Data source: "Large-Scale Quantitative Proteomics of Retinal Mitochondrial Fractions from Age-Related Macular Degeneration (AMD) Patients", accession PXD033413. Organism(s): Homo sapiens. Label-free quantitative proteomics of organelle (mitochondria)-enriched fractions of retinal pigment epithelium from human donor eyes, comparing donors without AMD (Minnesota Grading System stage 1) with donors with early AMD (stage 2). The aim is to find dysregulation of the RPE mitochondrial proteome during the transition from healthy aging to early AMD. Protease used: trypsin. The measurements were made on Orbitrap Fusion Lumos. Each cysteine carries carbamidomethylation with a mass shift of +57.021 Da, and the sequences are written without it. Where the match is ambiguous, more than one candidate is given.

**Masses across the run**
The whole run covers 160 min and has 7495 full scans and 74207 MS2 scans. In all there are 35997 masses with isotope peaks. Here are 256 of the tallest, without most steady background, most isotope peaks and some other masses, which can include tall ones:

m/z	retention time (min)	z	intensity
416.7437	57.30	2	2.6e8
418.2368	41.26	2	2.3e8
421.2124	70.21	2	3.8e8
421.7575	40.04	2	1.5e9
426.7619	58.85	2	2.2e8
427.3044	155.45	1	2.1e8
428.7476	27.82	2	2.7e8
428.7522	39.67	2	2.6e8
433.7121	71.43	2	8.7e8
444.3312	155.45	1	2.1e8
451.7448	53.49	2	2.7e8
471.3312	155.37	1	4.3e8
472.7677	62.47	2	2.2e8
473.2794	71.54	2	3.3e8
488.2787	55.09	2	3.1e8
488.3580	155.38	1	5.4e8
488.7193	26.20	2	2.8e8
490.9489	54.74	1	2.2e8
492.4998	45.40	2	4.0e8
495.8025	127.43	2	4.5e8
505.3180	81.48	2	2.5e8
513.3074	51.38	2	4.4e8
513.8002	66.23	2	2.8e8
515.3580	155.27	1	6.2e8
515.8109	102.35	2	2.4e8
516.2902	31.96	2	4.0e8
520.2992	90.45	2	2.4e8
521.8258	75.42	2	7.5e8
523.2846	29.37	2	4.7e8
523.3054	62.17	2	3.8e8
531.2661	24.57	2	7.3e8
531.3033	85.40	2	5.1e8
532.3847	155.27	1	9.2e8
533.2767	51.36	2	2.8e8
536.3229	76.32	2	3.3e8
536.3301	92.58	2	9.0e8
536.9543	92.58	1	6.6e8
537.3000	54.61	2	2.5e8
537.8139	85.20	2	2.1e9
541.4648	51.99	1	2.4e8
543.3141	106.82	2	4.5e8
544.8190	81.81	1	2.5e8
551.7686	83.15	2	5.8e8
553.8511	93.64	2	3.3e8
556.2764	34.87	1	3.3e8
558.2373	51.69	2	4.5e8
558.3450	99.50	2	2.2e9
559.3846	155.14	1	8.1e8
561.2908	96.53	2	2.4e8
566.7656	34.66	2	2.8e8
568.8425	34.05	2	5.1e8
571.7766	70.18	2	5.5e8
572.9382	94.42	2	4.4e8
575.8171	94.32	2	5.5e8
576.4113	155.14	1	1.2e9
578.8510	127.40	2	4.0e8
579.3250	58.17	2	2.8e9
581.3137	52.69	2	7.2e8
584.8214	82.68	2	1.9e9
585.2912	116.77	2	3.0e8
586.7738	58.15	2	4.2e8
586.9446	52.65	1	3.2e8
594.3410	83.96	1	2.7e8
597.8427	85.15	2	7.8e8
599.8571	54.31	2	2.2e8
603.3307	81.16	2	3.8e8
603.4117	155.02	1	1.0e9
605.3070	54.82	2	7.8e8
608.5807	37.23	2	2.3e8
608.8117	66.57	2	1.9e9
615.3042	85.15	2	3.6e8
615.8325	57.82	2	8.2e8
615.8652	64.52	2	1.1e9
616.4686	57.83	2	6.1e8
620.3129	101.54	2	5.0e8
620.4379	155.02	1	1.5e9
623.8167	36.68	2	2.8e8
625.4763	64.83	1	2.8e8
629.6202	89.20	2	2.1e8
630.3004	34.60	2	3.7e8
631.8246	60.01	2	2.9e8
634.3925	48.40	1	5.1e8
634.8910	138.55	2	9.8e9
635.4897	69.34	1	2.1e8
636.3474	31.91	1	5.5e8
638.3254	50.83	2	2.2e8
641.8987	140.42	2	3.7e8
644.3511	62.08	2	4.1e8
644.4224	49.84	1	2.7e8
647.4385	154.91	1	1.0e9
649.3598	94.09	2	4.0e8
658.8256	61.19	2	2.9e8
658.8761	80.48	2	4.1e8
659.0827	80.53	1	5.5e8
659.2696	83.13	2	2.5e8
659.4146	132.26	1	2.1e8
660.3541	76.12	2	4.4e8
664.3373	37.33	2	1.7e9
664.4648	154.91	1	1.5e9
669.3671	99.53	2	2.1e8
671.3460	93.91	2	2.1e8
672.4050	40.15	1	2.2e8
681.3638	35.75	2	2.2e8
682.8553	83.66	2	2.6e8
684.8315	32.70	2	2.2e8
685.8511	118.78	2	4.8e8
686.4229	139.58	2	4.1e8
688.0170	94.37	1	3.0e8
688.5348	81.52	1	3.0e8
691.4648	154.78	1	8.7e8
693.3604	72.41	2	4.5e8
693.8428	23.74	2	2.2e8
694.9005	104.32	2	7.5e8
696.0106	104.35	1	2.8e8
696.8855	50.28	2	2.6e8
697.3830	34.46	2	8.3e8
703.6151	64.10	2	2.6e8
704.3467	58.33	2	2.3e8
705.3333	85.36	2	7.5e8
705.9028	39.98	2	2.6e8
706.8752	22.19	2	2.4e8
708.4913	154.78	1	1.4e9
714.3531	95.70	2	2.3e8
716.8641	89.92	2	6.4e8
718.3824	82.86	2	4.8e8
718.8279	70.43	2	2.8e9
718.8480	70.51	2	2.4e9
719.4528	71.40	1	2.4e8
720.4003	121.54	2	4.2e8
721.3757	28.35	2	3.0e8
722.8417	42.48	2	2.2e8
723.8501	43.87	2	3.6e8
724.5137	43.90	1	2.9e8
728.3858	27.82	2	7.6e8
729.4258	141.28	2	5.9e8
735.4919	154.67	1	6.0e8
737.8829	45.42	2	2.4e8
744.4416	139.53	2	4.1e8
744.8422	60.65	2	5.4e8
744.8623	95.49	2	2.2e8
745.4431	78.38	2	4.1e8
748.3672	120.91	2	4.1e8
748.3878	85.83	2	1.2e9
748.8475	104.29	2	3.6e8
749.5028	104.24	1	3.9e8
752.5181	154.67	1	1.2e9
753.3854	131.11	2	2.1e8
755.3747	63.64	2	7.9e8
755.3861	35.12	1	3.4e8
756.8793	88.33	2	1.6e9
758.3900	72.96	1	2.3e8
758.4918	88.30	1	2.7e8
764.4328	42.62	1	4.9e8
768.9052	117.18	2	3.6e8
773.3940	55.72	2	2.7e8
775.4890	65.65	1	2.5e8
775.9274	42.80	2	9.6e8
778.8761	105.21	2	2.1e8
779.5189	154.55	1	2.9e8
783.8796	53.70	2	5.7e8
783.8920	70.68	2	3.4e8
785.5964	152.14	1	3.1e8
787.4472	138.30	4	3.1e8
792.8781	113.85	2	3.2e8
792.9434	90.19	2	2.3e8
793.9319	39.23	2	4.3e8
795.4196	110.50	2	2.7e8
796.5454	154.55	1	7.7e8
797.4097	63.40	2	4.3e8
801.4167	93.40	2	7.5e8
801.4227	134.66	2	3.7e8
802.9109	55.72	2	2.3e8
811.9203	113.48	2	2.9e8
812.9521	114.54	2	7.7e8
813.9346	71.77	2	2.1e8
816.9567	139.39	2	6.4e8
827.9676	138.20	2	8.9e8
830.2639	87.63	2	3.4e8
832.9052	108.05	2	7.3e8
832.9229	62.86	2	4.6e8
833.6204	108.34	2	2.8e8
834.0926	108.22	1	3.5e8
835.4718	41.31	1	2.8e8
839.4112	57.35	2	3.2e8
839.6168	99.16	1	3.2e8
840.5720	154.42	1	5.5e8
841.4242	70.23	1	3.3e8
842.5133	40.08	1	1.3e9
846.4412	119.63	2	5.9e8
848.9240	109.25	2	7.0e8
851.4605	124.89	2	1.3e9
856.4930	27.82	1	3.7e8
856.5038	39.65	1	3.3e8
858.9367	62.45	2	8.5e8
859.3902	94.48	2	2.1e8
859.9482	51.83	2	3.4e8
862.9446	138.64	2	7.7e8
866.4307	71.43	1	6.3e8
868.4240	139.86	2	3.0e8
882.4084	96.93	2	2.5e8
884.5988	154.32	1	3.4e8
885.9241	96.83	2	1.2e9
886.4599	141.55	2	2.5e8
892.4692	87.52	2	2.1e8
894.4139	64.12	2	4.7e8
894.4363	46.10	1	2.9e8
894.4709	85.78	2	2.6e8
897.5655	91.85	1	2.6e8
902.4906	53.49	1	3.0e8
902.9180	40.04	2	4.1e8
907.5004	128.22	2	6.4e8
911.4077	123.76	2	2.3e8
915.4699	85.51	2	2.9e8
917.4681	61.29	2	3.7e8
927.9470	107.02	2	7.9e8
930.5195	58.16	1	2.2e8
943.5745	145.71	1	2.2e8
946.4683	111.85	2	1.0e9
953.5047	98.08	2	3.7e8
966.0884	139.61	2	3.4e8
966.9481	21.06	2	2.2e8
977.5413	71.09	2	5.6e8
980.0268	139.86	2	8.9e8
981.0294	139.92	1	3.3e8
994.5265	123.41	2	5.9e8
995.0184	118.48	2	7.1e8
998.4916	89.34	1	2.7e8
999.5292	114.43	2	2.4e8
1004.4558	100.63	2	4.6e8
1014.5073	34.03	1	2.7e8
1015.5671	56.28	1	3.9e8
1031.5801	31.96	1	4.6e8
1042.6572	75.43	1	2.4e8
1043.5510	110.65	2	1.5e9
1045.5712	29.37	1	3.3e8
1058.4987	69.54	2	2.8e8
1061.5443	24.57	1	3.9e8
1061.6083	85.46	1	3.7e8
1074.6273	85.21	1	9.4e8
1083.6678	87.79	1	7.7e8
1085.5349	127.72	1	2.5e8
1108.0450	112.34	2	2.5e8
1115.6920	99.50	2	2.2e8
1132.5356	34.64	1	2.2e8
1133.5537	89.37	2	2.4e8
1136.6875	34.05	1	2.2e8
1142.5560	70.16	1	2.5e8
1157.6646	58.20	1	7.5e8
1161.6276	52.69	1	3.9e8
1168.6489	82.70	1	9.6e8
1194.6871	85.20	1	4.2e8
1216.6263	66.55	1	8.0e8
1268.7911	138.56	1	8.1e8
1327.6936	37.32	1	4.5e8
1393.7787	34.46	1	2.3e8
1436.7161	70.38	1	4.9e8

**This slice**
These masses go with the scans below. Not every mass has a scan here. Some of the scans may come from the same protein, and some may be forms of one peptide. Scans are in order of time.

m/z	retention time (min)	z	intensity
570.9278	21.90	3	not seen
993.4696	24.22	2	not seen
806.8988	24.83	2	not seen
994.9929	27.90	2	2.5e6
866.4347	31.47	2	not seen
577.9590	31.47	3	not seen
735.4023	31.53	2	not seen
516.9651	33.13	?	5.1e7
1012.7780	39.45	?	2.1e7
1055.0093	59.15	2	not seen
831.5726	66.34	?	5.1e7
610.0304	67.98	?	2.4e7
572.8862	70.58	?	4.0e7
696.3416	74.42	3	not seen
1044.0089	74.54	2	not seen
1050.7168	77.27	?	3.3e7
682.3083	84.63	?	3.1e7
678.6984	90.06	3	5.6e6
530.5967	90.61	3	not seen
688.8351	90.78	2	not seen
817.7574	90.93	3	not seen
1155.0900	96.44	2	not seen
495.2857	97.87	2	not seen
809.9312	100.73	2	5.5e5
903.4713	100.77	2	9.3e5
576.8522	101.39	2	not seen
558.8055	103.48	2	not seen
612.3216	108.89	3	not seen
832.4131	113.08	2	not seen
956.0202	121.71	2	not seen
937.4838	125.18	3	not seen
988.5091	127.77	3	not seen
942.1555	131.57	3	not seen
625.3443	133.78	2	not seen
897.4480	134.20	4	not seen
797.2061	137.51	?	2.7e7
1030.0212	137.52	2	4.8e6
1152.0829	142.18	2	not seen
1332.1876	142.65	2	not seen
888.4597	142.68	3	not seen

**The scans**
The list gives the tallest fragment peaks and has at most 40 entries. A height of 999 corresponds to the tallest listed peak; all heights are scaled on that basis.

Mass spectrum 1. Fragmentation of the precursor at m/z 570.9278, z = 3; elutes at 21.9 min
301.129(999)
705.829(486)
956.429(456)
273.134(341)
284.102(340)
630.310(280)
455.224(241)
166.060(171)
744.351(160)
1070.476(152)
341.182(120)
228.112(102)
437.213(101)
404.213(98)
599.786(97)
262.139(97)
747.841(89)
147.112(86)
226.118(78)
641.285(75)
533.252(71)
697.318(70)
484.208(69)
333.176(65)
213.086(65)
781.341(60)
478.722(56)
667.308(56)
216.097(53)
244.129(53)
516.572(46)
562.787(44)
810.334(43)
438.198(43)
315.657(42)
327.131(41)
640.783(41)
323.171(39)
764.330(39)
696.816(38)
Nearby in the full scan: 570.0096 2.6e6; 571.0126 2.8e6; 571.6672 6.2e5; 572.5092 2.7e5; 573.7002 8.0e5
Ion assignments: 147.112 = y1; 262.139 = y2; 333.176 = y3; 404.213 = y4; 533.252 = y5; 630.310 = y6; 315.657 = y6^2; 744.351 = y7; 956.429 = y9; 478.722 = y9^2; 1070.476 = y10; 599.786 = y11^2; 705.829 = y13^2; 516.572 = y14^3; 301.129 = b2; 244.129 = y2-H2O; 696.816 = y13-H2O^2; 697.318 = y13-NH3^2; 273.134 = a2; 213.086 = int PD; 327.131 = int NPD; 341.182 = int PDK; 455.224 = int PDKN; 667.308 = int PDKNPD
Possible peptides:
#1 YHPDKNPDNPEAADK - 0.99

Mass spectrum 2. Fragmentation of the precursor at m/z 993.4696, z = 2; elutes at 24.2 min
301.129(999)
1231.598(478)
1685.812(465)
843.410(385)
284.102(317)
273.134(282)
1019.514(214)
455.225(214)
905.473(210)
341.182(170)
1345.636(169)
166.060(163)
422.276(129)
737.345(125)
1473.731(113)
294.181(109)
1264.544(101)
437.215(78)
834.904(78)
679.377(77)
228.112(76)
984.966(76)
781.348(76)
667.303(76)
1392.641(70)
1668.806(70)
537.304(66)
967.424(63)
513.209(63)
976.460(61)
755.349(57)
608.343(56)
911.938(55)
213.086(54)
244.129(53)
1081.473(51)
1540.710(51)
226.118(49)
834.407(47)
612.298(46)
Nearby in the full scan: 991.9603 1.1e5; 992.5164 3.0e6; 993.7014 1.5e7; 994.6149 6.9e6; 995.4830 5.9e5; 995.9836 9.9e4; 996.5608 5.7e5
Relative to scan 1, the neutral mass is about 275.16 Da heavier. Shared peaks include that scan's b2. Moved by the same mass: that scan's y1 to 422.276 (y3 here), y2 to 537.304 (y4 here), y3 to 608.343 (y5 here), y4 to 679.377 (y6 here), y6 to 905.473 (y8 here).
Ion assignments: 294.181 = y2; 422.276 = y3; 537.304 = y4; 608.343 = y5; 679.377 = y6; 905.473 = y8; 1019.514 = y9; 1231.598 = y11; 1345.636 = y12; 1473.731 = y13; 1685.812 = y15; 843.410 = y15^2; 911.938 = y16^2; 301.129 = b2; 513.209 = b4; 755.349 = b6; 967.424 = b8; 1081.473 = b9; 834.407 = y15-H2O^2; 834.904 = y15-NH3^2; 273.134 = a2; 984.966 = precursor-NH3^2; 213.086 = int PD; 244.129 = int DK; 341.182 = int PDK; 455.225 = int PDKN; 612.298 = int PEAADK; 667.303 = int PDKNPD
Possible peptides:
#1 YHPDKNPDNPEAADKFK - 0.99

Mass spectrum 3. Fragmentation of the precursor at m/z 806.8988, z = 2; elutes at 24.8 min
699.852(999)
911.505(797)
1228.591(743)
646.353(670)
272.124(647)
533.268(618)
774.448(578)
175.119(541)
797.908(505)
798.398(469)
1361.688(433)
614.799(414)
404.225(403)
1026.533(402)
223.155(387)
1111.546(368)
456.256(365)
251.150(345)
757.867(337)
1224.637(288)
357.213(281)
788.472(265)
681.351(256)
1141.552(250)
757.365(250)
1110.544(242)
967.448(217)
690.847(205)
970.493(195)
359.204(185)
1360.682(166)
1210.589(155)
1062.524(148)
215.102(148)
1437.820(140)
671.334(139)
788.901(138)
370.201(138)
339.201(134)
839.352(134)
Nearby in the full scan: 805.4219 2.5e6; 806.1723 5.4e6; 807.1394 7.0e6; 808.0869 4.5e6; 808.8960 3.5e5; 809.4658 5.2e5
Ion assignments: 175.119 = y1; 404.225 = y3; 533.268 = y4; 646.353 = y5; 774.448 = y6; 911.505 = y7; 456.256 = y7^2; 1026.533 = y8; 1141.552 = y9; 1228.591 = y10; 614.799 = y10^2; 699.852 = y12^2; 757.365 = y13^2; 215.102 = b2; 272.124 = b3; 839.352 = b8; 967.448 = b9; 1210.589 = y10-H2O; 690.847 = y12-H2O^2; 1062.524 = b10-H2O; 757.867 = y13^2 iso1
Possible peptides:
#1 VDGLSDDHKIETQR - 0.99

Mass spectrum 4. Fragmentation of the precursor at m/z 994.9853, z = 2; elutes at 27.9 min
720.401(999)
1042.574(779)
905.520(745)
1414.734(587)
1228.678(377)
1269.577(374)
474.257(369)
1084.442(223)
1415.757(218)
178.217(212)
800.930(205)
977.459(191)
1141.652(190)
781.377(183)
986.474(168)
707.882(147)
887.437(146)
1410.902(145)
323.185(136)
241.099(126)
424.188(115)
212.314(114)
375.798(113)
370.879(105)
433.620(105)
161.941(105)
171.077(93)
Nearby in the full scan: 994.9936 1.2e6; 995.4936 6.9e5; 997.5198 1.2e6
Ion assignments: 720.401 = y6; 905.520 = y8; 1042.574 = y9; 1141.652 = y10; 1228.678 = y11; 1414.734 = y13; 707.882 = y13^2; 800.930 = y15^2; 1084.442 = b11; 1269.577 = b13; 986.474 = precursor-NH3^2; 323.185 = int HGK
Possible peptides:
#1 SEGDSVGESVHGKPSVVYR - 0.90

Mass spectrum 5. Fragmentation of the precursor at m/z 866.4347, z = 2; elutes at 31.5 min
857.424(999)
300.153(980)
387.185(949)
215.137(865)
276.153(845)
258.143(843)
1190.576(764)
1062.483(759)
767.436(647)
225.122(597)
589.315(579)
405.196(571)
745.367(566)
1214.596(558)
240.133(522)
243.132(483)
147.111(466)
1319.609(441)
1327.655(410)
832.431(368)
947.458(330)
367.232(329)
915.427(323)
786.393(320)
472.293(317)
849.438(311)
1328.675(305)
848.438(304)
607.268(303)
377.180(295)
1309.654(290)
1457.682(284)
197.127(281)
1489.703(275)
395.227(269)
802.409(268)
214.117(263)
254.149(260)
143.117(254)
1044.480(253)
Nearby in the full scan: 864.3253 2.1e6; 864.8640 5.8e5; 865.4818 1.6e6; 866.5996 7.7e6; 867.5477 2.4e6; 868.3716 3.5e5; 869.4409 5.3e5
Ion assignments: 147.111 = y1; 276.153 = y2; 405.196 = y3; 589.315 = y5; 832.431 = y7; 947.458 = y8; 1062.483 = y9; 1190.576 = y10; 1319.609 = y11; 1489.703 = y13; 745.367 = y13^2; 243.132 = b2; 300.153 = b3; 1214.596 = b11; 1327.655 = b12; 258.143 = y2-H2O; 387.185 = y3-H2O; 1044.480 = y9-H2O; 225.122 = b2-H2O; 395.227 = b4-H2O; 1309.654 = b12-H2O; 215.137 = a2; 857.424 = precursor-H2O^2
Possible peptides:
#1 ELGLEKDDKDAIEEK - 0.99

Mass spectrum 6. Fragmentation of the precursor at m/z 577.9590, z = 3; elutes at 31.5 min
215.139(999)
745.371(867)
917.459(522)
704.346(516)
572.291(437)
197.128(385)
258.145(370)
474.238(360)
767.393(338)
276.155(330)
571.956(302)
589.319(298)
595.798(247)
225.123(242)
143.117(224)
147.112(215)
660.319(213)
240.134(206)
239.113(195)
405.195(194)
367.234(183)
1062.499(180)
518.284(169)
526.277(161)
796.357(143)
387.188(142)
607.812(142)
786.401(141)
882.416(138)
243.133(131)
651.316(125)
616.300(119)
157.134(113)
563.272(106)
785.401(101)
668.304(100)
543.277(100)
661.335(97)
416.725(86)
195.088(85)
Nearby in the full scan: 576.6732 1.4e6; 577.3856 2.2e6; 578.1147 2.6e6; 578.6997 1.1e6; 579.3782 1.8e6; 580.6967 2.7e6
Same neutral mass as scan 5, at another charge and at about the same time. Recurring here: that scan's b2, y1, y2, y3, y5, y9 and y13^2.
Ion assignments: 147.112 = y1; 276.155 = y2; 405.195 = y3; 518.284 = y4; 589.319 = y5; 704.346 = y6; 416.725 = y7^2; 474.238 = y8^2; 1062.499 = y9; 595.798 = y10^2; 660.319 = y11^2; 745.371 = y13^2; 243.133 = b2; 785.401 = b7; 258.145 = y2-H2O; 387.188 = y3-H2O; 651.316 = y11-H2O^2; 225.123 = b2-H2O; 767.393 = b7-H2O; 882.416 = b8-H2O; 563.272 = b10-H2O^2; 215.139 = a2; 571.956 = precursor-H2O^3; 572.291 = precursor-H2O^3 iso1
Possible peptides:
#1 ELGLEKDDKDAIEEK - 0.99

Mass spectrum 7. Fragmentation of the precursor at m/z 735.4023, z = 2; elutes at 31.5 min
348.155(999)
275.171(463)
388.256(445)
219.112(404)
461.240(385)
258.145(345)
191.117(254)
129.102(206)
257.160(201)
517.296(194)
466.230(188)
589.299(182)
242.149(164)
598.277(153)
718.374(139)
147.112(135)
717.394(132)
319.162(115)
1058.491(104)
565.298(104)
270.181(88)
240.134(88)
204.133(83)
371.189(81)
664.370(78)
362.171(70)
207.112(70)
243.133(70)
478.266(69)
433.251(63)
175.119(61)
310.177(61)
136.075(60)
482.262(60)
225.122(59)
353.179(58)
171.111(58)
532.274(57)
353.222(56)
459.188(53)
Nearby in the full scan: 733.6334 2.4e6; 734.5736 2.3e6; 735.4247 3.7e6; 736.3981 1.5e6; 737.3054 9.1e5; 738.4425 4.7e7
Ion assignments: 147.112 = y1; 275.171 = y2; 388.256 = y3; 240.134 = b2; 353.222 = b3; 565.298 = b5; 129.102 = y1-H2O; 257.160 = y2-H2O; 258.145 = y2-NH3; 242.149 = int VAA; 371.189 = int EVAA
Possible peptides:
#1 [Gln->pyro-Glu]-QKIDPEVAAFLQK - 0.80
#2 something unlisted - 0.20

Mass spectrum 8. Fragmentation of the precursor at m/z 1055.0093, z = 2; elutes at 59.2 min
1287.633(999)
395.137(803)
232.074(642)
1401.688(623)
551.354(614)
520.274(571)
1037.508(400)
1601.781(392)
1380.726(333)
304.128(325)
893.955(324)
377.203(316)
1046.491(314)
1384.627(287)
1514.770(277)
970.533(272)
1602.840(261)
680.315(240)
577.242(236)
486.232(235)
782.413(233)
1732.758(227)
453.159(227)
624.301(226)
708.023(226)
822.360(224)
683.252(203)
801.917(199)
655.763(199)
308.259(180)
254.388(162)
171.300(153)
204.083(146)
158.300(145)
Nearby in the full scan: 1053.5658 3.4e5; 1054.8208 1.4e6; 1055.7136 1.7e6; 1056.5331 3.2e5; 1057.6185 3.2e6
Ion assignments: 377.203 = y3; 1287.633 = y11; 1401.688 = y12; 1514.770 = y13; 1601.781 = y14; 232.074 = b2; 395.137 = b3; 577.242 = b5-H2O; 204.083 = a2; 1046.491 = precursor-NH3^2
Possible peptides:
#1 ACYLSINPQKDEALETEK - 0.90

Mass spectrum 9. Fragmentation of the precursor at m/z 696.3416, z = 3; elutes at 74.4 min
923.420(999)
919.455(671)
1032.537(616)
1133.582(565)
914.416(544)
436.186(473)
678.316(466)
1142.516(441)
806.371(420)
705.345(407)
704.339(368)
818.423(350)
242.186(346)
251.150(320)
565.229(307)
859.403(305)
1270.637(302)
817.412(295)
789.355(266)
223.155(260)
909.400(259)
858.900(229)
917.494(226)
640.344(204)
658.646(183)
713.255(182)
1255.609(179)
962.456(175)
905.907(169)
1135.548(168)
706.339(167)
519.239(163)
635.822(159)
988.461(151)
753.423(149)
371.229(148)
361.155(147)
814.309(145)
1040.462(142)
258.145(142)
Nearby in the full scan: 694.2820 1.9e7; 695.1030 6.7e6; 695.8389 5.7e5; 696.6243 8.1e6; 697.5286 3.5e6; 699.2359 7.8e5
Ion assignments: 436.186 = y3; 565.229 = y4; 678.316 = y5; 806.371 = y6; 919.455 = y7; 1032.537 = y8; 1133.582 = y9; 1270.637 = y10; 635.822 = y10^2; 858.900 = y14^2; 923.420 = y15^2; 658.646 = y16^3; 242.186 = b2; 371.229 = b3; 258.145 = y2-H2O; 914.416 = y15-H2O^2; 519.239 = b9-H2O^2; 817.412 = b14-H2O^2; 859.403 = y14^2 iso1
Possible peptides:
#1 LKEADEMHTLLQLECEK - 0.99

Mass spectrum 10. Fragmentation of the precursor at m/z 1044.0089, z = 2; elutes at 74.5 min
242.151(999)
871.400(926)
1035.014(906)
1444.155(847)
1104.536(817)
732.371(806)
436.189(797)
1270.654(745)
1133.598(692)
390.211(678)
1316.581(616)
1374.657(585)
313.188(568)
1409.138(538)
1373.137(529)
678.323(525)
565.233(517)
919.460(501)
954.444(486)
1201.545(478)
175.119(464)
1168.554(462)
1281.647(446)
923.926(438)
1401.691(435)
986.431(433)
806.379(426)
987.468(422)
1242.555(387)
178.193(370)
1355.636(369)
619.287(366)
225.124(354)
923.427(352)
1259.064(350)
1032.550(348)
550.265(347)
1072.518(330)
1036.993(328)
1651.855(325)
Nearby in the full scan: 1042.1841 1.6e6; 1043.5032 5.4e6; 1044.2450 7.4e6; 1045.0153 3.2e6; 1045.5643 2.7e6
Same neutral mass as scan 9, at another charge and at about the same time. Recurring here: scan 9's y4, y5, y6, y7, y8, y9, y10 and y15^2.
Ion assignments: 436.189 = y3; 565.233 = y4; 678.323 = y5; 806.379 = y6; 919.460 = y7; 1032.550 = y8; 1133.598 = y9; 1270.654 = y10; 1401.691 = y11; 923.427 = y15^2; 987.468 = y16^2; 954.444 = b8; 1168.554 = b10; 1281.647 = b11; 1651.855 = b14; 1035.014 = precursor-H2O^2; 923.926 = y15^2 iso1
Possible peptides:
#1 LKEADEMHTLLQLECEK - 0.99

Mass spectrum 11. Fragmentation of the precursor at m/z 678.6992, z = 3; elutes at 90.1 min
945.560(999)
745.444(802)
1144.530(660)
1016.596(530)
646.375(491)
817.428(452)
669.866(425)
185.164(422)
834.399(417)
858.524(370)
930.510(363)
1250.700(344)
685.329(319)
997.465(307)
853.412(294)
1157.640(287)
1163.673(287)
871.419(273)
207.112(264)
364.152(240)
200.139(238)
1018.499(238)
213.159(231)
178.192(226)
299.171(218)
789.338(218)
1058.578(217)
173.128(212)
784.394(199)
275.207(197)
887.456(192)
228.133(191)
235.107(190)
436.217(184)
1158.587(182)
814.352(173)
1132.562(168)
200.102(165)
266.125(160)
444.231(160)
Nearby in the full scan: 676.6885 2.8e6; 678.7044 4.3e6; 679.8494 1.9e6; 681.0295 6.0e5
Ion assignments: 275.207 = y2; 646.375 = y5; 745.444 = y6; 858.524 = y7; 945.560 = y8; 1016.596 = y9; 1163.673 = y10; 1250.700 = y11; 200.139 = b2; 685.329 = b6; 784.394 = b7; 871.419 = b8; 436.217 = b8^2; 1018.499 = b9; 853.412 = b8-H2O; 185.164 = int LV-CO; 207.112 = int SF-CO; 213.159 = int LV; 228.133 = int QV; 235.107 = int SF
Possible peptides:
#1 AKQNDQVSFASLVEELKK - 0.99
Probable co-eluting peptide: QAVQILDELAEK (2+), giving 200.102 = b2; 299.171 = b3; 817.428 = y7; 930.510 = y8; 1058.578 = y9; 1157.640 = y10

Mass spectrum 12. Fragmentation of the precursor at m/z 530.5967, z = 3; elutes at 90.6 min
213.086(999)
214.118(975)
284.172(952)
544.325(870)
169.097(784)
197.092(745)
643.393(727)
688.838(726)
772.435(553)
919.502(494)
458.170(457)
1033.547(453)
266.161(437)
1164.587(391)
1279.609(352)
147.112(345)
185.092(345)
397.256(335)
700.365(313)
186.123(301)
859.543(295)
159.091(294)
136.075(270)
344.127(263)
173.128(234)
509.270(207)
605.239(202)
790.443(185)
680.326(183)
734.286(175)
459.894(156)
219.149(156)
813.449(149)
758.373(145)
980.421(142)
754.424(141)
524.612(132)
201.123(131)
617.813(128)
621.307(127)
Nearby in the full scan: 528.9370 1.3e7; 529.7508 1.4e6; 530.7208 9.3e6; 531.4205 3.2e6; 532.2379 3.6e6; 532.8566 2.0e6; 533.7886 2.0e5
Ion assignments: 147.112 = y1; 284.172 = y2; 397.256 = y3; 544.325 = y4; 643.393 = y5; 772.435 = y6; 919.502 = y7; 1033.547 = y8; 1164.587 = y9; 1279.609 = y10; 688.838 = y11^2; 214.118 = b2; 266.161 = y2-H2O; 754.424 = y6-H2O; 680.326 = y11-NH3^2; 197.092 = b2-NH3; 186.123 = a2; 185.092 = int PD-CO; 213.086 = int PD; 344.127 = int PDM; 458.170 = int NPDM; 605.239 = int PDMNF; 734.286 = int PDMNFE
Possible peptides:
#1 VNPDMNFEVFIHK - 0.99

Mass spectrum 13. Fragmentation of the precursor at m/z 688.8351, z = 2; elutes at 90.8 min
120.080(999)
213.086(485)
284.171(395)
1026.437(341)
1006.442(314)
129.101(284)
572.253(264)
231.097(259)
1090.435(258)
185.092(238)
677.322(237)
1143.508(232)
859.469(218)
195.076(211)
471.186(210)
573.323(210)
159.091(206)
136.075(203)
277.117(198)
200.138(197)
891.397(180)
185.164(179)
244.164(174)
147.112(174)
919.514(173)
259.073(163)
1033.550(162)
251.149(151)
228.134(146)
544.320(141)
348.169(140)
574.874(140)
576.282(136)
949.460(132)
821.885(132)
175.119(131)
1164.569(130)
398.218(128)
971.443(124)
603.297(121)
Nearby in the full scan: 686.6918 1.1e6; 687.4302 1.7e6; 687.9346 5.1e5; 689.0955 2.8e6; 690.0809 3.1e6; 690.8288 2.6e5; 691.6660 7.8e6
Against scan 12, this peptide measures about 213.11 Da lighter. The peaks in common include that scan's y1, y2, y4, y7, y8 and y9.
Ion assignments: 147.112 = y1; 284.171 = y2; 544.320 = y4; 919.514 = y7; 1033.550 = y8; 1164.569 = y9; 213.086 = b2; 129.101 = y1-H2O; 195.076 = b2-H2O; 185.092 = a2; 398.218 = int FIH; 120.080 = imm. F
Possible peptides:
#1 PDMNFEVFIHK - 0.99

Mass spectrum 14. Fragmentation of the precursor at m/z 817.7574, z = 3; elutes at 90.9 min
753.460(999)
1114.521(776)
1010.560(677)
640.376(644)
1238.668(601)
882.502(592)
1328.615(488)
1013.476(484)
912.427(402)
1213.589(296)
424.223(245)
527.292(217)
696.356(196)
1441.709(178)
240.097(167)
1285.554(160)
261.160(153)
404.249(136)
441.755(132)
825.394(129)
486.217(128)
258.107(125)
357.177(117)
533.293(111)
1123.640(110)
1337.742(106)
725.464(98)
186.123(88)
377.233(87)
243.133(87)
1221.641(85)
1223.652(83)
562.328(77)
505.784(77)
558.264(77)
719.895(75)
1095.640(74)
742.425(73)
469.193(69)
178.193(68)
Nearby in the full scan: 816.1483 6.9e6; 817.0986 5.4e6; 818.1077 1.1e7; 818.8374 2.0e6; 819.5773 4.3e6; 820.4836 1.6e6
Ion assignments: 404.249 = y3; 533.293 = y4; 696.356 = y5; 825.394 = y6; 912.427 = y7; 1013.476 = y8; 1114.521 = y9; 1213.589 = y10; 1328.615 = y11; 1441.709 = y12; 527.292 = b4; 640.376 = b5; 753.460 = b6; 377.233 = b6^2; 882.502 = b7; 441.755 = b7^2; 1010.560 = b8; 505.784 = b8^2; 1123.640 = b9; 562.328 = b9^2; 1238.668 = b10; 1337.742 = b11; 719.895 = b12^2; 1221.641 = b10-NH3; 725.464 = a6; 240.097 = int QE-H2O; 243.133 = int EI; 258.107 = int QE; 357.177 = int QLD; 486.217 = int EQLD
Possible peptides:
#1 RIQEIIEQLDVTTSEYEKEK - 0.99

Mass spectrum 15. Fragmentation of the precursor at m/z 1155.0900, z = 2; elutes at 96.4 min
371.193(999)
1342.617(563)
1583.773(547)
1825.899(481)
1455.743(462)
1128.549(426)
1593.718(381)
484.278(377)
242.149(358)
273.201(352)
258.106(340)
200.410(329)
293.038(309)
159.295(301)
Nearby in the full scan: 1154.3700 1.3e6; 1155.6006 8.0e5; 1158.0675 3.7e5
Ion assignments: 1128.549 = y9; 1342.617 = y11; 1455.743 = y12; 1583.773 = y13; 1825.899 = y15; 242.149 = b2; 371.193 = b3; 484.278 = b4; 258.106 = int QE
Possible peptides:
#1 IQEIIEQLDVTTSE[Methyl]YEKEK - 0.10
#2 IQEIIEQLDVTTSEYE[Methyl]KEK - 0.10
#3 IQEIIEQLDVTTSEYEKE[Methyl]K - 0.10
#4 something unlisted - 0.70

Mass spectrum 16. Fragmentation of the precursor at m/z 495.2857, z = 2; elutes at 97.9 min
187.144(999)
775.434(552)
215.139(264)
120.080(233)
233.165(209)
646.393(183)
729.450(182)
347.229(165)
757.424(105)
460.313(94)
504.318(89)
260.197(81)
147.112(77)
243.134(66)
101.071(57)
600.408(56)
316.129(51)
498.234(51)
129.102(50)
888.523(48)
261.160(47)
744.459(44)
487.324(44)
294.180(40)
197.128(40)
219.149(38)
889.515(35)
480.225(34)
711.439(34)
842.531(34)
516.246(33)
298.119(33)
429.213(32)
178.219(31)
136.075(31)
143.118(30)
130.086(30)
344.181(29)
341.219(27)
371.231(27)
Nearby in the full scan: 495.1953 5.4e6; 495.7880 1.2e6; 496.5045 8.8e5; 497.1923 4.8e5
Ion assignments: 147.112 = y1; 260.197 = y2; 347.229 = y3; 460.313 = y4; 646.393 = y5; 775.434 = y6; 888.523 = y7; 215.139 = b2; 344.181 = b3; 129.102 = y1-H2O; 130.086 = y1-NH3; 757.424 = y6-H2O; 197.128 = b2-H2O; 187.144 = a2; 243.134 = int LE; 298.119 = int EW-H2O; 316.129 = int EW; 429.213 = int LEW; 516.246 = int EWLS
Possible peptides:
#1 TLEWLSLK - 0.99
Probable co-eluting peptide: FLELVQLK (2+), giving 261.160 = b2; 487.324 = y4; 600.408 = y5; 729.450 = y6; 842.531 = y7

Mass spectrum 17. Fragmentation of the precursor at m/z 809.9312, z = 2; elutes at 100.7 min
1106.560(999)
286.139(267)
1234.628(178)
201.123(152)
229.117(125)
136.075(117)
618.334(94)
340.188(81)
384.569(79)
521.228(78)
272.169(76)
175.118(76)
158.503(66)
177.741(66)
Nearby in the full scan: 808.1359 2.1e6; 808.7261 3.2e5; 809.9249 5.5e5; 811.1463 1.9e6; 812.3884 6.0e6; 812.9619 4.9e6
Ion assignments: 175.118 = y1; 272.169 = y2; 1106.560 = y9; 229.117 = b2; 286.139 = b3; 201.123 = a2
Possible peptides:
#1 DIGVKPEFSFNIPR - 0.90

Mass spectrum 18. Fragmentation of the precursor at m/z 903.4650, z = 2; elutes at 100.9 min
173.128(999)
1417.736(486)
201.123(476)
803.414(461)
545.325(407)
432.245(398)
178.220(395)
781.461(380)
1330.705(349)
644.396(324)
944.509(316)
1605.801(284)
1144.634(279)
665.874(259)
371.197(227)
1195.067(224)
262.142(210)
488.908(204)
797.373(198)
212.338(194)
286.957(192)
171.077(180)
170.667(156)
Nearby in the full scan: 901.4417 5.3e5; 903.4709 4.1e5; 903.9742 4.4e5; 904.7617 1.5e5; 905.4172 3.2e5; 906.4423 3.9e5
Ion assignments: 262.142 = y2; 432.245 = y4; 545.325 = y5; 644.396 = y6; 781.461 = y7; 944.509 = y8; 1144.634 = y10; 1330.705 = y12; 1417.736 = y13; 1605.801 = y15; 803.414 = y15^2; 201.123 = b2; 371.197 = b4-H2O; 173.128 = a2
Possible peptides:
#1 SLSTSGESLYHVLGLDK - 0.99

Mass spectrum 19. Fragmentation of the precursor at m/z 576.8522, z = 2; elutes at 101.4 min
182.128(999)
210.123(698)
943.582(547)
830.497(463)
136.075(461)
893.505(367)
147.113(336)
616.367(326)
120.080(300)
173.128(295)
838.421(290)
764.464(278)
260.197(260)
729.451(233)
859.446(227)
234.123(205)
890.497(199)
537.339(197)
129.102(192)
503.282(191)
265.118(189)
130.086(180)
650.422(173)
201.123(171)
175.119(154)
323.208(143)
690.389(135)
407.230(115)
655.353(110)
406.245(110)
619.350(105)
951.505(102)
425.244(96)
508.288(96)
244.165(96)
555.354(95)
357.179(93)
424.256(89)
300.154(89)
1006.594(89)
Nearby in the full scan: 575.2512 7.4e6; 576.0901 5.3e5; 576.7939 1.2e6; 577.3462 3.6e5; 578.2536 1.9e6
Ion assignments: -
Possible peptides: unknown

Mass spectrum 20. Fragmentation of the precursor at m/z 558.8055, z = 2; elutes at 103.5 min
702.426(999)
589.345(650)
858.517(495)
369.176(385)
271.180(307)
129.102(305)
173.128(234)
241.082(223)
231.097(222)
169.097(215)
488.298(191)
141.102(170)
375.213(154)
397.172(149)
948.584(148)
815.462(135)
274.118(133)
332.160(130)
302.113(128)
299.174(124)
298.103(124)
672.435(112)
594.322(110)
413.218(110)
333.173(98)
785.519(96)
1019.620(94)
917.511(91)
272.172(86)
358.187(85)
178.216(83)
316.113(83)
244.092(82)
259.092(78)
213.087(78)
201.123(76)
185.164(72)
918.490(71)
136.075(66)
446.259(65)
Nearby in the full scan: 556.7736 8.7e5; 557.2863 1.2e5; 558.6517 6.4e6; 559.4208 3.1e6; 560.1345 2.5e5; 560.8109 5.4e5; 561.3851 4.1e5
Ion assignments: 375.213 = y2; 488.298 = y3; 589.345 = y4; 702.426 = y5; 858.517 = y7; 259.092 = b2; 316.113 = b3; 358.187 = y2-NH3; 241.082 = b2-H2O; 298.103 = b3-H2O; 397.172 = b4-H2O; 231.097 = a2
Possible peptides:
#1 EEGVLTLWR[Methyl] - 0.90

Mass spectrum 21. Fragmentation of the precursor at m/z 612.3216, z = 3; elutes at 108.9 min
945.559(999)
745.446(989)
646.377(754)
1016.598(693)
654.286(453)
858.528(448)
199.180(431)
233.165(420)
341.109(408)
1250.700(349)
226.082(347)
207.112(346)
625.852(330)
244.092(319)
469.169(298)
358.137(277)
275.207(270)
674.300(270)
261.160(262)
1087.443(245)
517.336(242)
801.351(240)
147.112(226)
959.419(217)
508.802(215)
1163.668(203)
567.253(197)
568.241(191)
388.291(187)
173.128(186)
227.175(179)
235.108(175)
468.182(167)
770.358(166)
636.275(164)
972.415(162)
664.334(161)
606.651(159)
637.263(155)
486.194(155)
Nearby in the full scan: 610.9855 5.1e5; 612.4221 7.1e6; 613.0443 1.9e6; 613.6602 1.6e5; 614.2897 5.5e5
Relative to scan 11, this peptide measures about 199.13 Da lighter. Recurring here: that scan's y2, y5, y6, y7, y8, y9, y10 and y11. Moved by the same mass: that scan's b6 to 486.194 (b4 here).
Ion assignments: 147.112 = y1; 275.207 = y2; 388.291 = y3; 517.336 = y4; 646.377 = y5; 745.446 = y6; 858.528 = y7; 945.559 = y8; 1016.598 = y9; 508.802 = y9^2; 1163.668 = y10; 1250.700 = y11; 625.852 = y11^2; 358.137 = b3; 486.194 = b4; 226.082 = b2-NH3; 341.109 = b3-NH3; 468.182 = b4-H2O; 469.169 = b4-NH3; 567.253 = b5-H2O; 568.241 = b5-NH3; 654.286 = b6-H2O; 801.351 = b7-H2O; 959.419 = b9-H2O; 606.651 = precursor-NH3^3; 207.112 = int SF-CO; 235.108 = int SF; 244.092 = int DQ
Possible peptides:
#1 QNDQVSFASLVEELKK - 0.99

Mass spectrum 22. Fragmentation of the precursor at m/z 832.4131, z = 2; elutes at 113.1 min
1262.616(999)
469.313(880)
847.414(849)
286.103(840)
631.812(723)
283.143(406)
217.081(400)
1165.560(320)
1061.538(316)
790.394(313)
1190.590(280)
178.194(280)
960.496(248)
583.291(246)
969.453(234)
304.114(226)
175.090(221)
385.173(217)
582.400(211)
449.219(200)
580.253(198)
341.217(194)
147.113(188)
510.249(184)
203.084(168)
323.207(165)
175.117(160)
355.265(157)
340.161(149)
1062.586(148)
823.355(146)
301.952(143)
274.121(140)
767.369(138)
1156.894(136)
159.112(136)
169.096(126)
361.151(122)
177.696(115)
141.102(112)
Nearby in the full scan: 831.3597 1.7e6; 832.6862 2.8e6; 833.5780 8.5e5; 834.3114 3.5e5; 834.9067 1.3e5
Ion assignments: 147.113 = y1; 449.219 = y4; 580.253 = y5; 790.394 = y7; 847.414 = y8; 960.496 = y9; 1061.538 = y10; 1190.590 = y11; 203.084 = b2; 274.121 = b3; 361.151 = b4; 175.090 = a2
Possible peptides:
#1 AMASLETIGPLMNGMK - 0.99

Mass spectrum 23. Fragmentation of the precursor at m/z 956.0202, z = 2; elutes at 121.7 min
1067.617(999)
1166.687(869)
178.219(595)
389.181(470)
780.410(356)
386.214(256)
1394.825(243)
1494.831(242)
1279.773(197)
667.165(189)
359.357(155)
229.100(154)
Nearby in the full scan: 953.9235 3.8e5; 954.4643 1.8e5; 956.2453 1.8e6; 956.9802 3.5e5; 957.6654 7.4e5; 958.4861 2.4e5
Ion assignments: 386.214 = y3; 1067.617 = y10; 1166.687 = y11; 1279.773 = y12; 229.100 = int PM
Possible peptides:
#1 TSPMTNLVLPSAVLTPNR - 0.60
#2 something unlisted - 0.40

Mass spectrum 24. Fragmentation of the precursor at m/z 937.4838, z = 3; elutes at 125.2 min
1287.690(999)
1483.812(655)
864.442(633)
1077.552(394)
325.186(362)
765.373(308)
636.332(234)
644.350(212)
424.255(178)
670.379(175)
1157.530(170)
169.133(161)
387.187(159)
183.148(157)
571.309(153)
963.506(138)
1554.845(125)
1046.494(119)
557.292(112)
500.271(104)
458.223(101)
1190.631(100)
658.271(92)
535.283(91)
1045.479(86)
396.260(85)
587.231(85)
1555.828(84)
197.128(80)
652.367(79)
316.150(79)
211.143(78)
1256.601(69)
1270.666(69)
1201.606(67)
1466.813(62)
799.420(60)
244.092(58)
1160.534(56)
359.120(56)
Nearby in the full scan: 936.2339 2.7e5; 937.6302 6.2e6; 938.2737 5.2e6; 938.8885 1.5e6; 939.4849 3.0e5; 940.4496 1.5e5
Ion assignments: 535.283 = y5; 636.332 = y6; 765.373 = y7; 864.442 = y8; 963.506 = y9; 1077.552 = y10; 1190.631 = y11; 1287.690 = y12; 644.350 = y12^2; 1483.812 = y14; 1554.845 = y15; 316.150 = b3; 387.187 = b4; 500.271 = b5; 571.309 = b6; 670.379 = b7; 799.420 = b8; 1157.530 = b11; 1256.601 = b12; 1270.666 = y12-NH3; 652.367 = b7-H2O; 169.133 = int PV-CO; 183.148 = int PL-CO; 197.128 = int PV; 211.143 = int PL; 244.092 = int DQ; 325.186 = int PLN; 359.120 = int DDQ; 424.255 = int VPLN
Possible peptides:
#1 LSDALAVEDDQVAPVPLNVVETSSSVR - 0.99

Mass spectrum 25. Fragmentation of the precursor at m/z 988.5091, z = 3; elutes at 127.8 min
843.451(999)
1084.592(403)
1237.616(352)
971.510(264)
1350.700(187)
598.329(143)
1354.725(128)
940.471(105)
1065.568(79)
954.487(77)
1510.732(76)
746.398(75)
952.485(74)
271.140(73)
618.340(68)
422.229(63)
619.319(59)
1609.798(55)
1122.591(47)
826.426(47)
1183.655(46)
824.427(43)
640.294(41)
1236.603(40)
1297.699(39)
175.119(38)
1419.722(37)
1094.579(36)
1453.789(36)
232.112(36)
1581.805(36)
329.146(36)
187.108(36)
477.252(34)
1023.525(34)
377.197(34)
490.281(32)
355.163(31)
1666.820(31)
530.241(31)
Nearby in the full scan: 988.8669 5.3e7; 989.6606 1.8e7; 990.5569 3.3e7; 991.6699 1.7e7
Ion assignments: 175.119 = y1; 377.197 = y3; 490.281 = y4; 618.340 = y6; 746.398 = y8; 843.451 = y9; 422.229 = y9^2; 971.510 = y10; 1084.592 = y11; 1183.655 = y12; 1297.699 = y13; 1354.725 = y14; 1453.789 = y15; 329.146 = b3; 598.329 = b5; 824.427 = b7; 952.485 = b8; 1065.568 = b9; 1122.591 = b10; 1237.616 = b11; 1350.700 = b12; 1510.732 = b13; 1609.798 = b14; 1666.820 = b15; 940.471 = b17^2; 826.426 = y9-NH3; 954.487 = y10-NH3; 187.108 = a2; 1581.805 = a14; 271.140 = int VGN; 355.163 = int PEQ; 640.294 = int PEQLGD
Possible peptides:
#1 DVNLRPEQLGDICVGNVLQPGAGAIMAR - 0.99

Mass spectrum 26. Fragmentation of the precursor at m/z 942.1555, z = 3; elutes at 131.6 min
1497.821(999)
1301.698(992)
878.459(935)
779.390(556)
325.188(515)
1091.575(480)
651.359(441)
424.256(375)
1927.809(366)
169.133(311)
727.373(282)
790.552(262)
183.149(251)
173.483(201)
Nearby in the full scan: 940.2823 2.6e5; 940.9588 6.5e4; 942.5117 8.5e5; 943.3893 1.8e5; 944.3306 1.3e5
Ion assignments: 779.390 = y7; 878.459 = y8; 1091.575 = y10; 1301.698 = y12; 651.359 = y12^2; 1497.821 = y14; 325.188 = int PLN; 424.256 = int VPLN
Possible peptides:
#1 LSDALAVEDDQVAPVPLNVVE[Methyl]TSSSVR - 0.25
#2 LSDALAVEDDQVAPVPLNVVETSSSVR[Methyl] - 0.10
#3 something unlisted - 0.65

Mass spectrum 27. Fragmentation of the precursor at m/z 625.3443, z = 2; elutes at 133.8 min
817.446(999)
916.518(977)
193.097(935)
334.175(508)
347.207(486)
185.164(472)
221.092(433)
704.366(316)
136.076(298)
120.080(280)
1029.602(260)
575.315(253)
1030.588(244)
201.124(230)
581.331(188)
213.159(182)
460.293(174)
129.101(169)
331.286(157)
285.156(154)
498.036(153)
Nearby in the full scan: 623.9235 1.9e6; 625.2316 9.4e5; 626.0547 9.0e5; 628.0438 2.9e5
Ion assignments: -
Possible peptides: no peptide assigned

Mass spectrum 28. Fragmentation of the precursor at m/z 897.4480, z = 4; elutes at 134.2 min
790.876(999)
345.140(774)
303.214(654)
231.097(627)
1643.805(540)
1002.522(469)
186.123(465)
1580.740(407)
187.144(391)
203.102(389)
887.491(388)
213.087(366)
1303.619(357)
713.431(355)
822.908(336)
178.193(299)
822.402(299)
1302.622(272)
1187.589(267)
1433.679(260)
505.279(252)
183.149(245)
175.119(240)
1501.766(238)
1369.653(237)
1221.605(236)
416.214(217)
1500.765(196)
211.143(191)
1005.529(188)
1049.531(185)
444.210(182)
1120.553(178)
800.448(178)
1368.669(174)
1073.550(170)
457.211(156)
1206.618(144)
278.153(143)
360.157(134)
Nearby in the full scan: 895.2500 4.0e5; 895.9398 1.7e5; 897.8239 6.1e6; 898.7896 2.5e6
Ion assignments: 175.119 = y1; 303.214 = y2; 713.431 = y6; 800.448 = y7; 887.491 = y8; 1002.522 = y9; 1073.550 = y10; 1187.589 = y11; 1302.622 = y12; 1433.679 = y13; 1643.805 = y15; 822.402 = y15^2; 231.097 = b2; 345.140 = b3; 444.210 = b4; 213.087 = b2-H2O; 203.102 = a2; 416.214 = a4; 183.149 = int PL-CO; 211.143 = int PL; 360.157 = int LMD; 457.211 = int PLMD; 822.908 = y15^2 iso1; 1303.619 = y12 iso1
Possible peptides:
#1 TENVFVDEPLIHATTYIPLMDNADSSPVVDKR - 0.90

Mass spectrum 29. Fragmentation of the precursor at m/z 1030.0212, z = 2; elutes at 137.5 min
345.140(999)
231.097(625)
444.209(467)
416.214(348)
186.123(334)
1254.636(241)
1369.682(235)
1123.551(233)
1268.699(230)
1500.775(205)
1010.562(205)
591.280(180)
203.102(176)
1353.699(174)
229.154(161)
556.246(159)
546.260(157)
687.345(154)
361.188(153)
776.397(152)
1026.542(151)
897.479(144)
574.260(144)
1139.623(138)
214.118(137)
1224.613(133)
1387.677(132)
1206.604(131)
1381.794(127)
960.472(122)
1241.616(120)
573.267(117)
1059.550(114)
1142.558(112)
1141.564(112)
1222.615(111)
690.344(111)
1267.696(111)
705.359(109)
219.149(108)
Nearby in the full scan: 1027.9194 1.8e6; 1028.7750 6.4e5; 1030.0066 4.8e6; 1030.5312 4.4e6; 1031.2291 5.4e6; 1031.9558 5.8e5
Compared with scan 28, the neutral mass is about 1527.74 Da lighter. Shared peaks include scan 28's b2, b3 and b4.
Ion assignments: 229.154 = y2; 231.097 = b2; 345.140 = b3; 444.209 = b4; 591.280 = b5; 690.344 = b6; 897.479 = y8-H2O; 1010.562 = y9-H2O; 573.267 = b5-H2O; 203.102 = a2; 416.214 = a4; 186.123 = int NV-CO; 214.118 = int NV; 361.188 = int NVF
Possible peptides:
#1 TENVFVDEPLIHATTYIP - 0.90

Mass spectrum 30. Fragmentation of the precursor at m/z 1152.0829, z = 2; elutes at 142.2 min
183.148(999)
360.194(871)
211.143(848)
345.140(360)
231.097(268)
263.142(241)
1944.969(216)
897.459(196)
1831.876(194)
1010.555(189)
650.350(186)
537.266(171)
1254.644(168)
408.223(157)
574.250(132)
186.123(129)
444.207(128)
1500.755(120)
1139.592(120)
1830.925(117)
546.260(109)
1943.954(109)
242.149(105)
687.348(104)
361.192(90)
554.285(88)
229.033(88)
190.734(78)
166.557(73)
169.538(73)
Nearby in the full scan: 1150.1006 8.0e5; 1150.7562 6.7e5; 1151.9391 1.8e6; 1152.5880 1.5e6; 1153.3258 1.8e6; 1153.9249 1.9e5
Against scan 29, this peptide measures about 244.12 Da heavier. The peaks in common include that scan's b2, b3 and b4.
Ion assignments: 263.142 = y2; 360.194 = y3; 231.097 = b2; 345.140 = b3; 444.207 = b4; 1943.954 = b17; 574.250 = b5-NH3; 1944.969 = b17 iso1
Possible peptides:
#1 TENVFVDEPLIHATTYIPLM - 0.90

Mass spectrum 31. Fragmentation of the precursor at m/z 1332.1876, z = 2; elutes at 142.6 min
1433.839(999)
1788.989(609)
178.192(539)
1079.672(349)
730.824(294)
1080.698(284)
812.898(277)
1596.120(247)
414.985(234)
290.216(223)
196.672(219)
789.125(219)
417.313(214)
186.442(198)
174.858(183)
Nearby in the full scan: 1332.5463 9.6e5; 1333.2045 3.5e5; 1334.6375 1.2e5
Ion assignments: 1079.672 = y10; 1433.839 = y13; 1788.989 = y16
Possible peptides:
#1 LAGTGLCSDPEEPQEPAAIIVNLLR - 0.60
#2 something unlisted - 0.40

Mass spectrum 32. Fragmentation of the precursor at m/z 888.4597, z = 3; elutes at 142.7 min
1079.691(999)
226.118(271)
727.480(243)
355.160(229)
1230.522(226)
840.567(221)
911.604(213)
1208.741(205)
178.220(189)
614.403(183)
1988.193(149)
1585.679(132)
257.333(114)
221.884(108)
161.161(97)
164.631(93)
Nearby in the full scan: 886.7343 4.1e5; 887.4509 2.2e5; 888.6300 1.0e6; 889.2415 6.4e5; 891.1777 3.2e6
Ion assignments: 614.403 = y5; 727.480 = y6; 840.567 = y7; 911.604 = y8; 1079.691 = y10; 1208.741 = y11; 1230.522 = b12; 226.118 = int PQ; 355.160 = int EPQ
Possible peptides:
#1 LAGTGLCSDPEEPQEPAAIIVNLLR - 0.90

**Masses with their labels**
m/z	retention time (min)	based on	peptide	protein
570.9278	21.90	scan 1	YHPDKNPDNPEAADK	DNAJC5
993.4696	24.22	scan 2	YHPDKNPDNPEAADKFK	DNAJC5
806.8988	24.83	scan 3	VDGLSDDHKIETQR	RRAGC (or a close relative)
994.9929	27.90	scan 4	SEGDSVGESVHGKPSVVYR	RER1
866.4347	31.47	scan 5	ELGLEKDDKDAIEEK	LONP1
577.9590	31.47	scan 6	ELGLEKDDKDAIEEK	LONP1
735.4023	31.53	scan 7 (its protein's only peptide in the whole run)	[Gln->pyro-Glu]-QKIDPEVAAFLQK (uncertain)	PMM1, if the peptide is right (rests on one peptide)
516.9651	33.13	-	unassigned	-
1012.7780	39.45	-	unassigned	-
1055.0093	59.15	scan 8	ACYLSINPQKDEALETEK	ACTR1B
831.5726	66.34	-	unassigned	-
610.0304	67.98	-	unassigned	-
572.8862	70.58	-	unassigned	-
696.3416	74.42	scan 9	LKEADEMHTLLQLECEK	KTN1
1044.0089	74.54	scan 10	LKEADEMHTLLQLECEK	KTN1
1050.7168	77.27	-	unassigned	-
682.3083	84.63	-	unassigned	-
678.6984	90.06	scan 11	AKQNDQVSFASLVEELKK	KTN1
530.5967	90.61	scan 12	VNPDMNFEVFIHK	RRAGC
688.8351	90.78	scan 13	PDMNFEVFIHK	RRAGC
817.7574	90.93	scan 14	RIQEIIEQLDVTTSEYEKEK	HSPD1
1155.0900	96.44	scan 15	IQEIIEQLDVTTSE[Methyl]YEKEK (only a guess)	HSPD1, if the peptide is right
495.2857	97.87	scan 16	TLEWLSLK	PTDSS2
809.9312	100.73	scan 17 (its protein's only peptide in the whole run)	DIGVKPEFSFNIPR	ANKRD27 (rests on one peptide)
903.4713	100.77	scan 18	SLSTSGESLYHVLGLDK	DNAJC5
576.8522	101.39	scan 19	unassigned	-
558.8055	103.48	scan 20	EEGVLTLWR[Methyl]	SLC25A11
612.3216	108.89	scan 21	QNDQVSFASLVEELKK	KTN1
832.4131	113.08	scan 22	AMASLETIGPLMNGMK	DNAJC13
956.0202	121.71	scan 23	TSPMTNLVLPSAVLTPNR (uncertain)	WDSUB1, if the peptide is right
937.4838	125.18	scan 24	LSDALAVEDDQVAPVPLNVVETSSSVR	KTN1
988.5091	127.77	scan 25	DVNLRPEQLGDICVGNVLQPGAGAIMAR	ACAA1
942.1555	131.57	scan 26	LSDALAVEDDQVAPVPLNVVE[Methyl]TSSSVR (only a guess)	KTN1, if the peptide is right
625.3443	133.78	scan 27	unassigned	-
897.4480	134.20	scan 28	TENVFVDEPLIHATTYIPLMDNADSSPVVDKR	KTN1
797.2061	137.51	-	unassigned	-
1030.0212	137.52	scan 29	TENVFVDEPLIHATTYIP	KTN1
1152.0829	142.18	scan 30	TENVFVDEPLIHATTYIPLM	KTN1
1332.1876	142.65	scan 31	LAGTGLCSDPEEPQEPAAIIVNLLR (uncertain)	NLRX1, if the peptide is right
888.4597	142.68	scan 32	LAGTGLCSDPEEPQEPAAIIVNLLR	NLRX1

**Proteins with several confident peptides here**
- Scans 1, 2 and 18: 3 peptides of DnaJ homolog subfamily C member 5 (DNAJC5, Q9H3Z4). These scans cover residues 8-24 and 42-58 of its 198 residues.
- Scans 3, 12 and 13: 3 peptides of Ras-related GTP-binding protein C (RRAGC, Q9HB90). These scans cover residues 167-193 of its 399 residues. 1 of the peptides could also come from a close relative.
- Scans 9, 10, 11, 21, 24, 28, 29 and 30: 7 peptides of Kinectin (KTN1, Q86UP2). These scans cover residues 86-112, 218-249, 784-801 and 1122-1138 of its 1357 residues. Scan 26 may belong here too.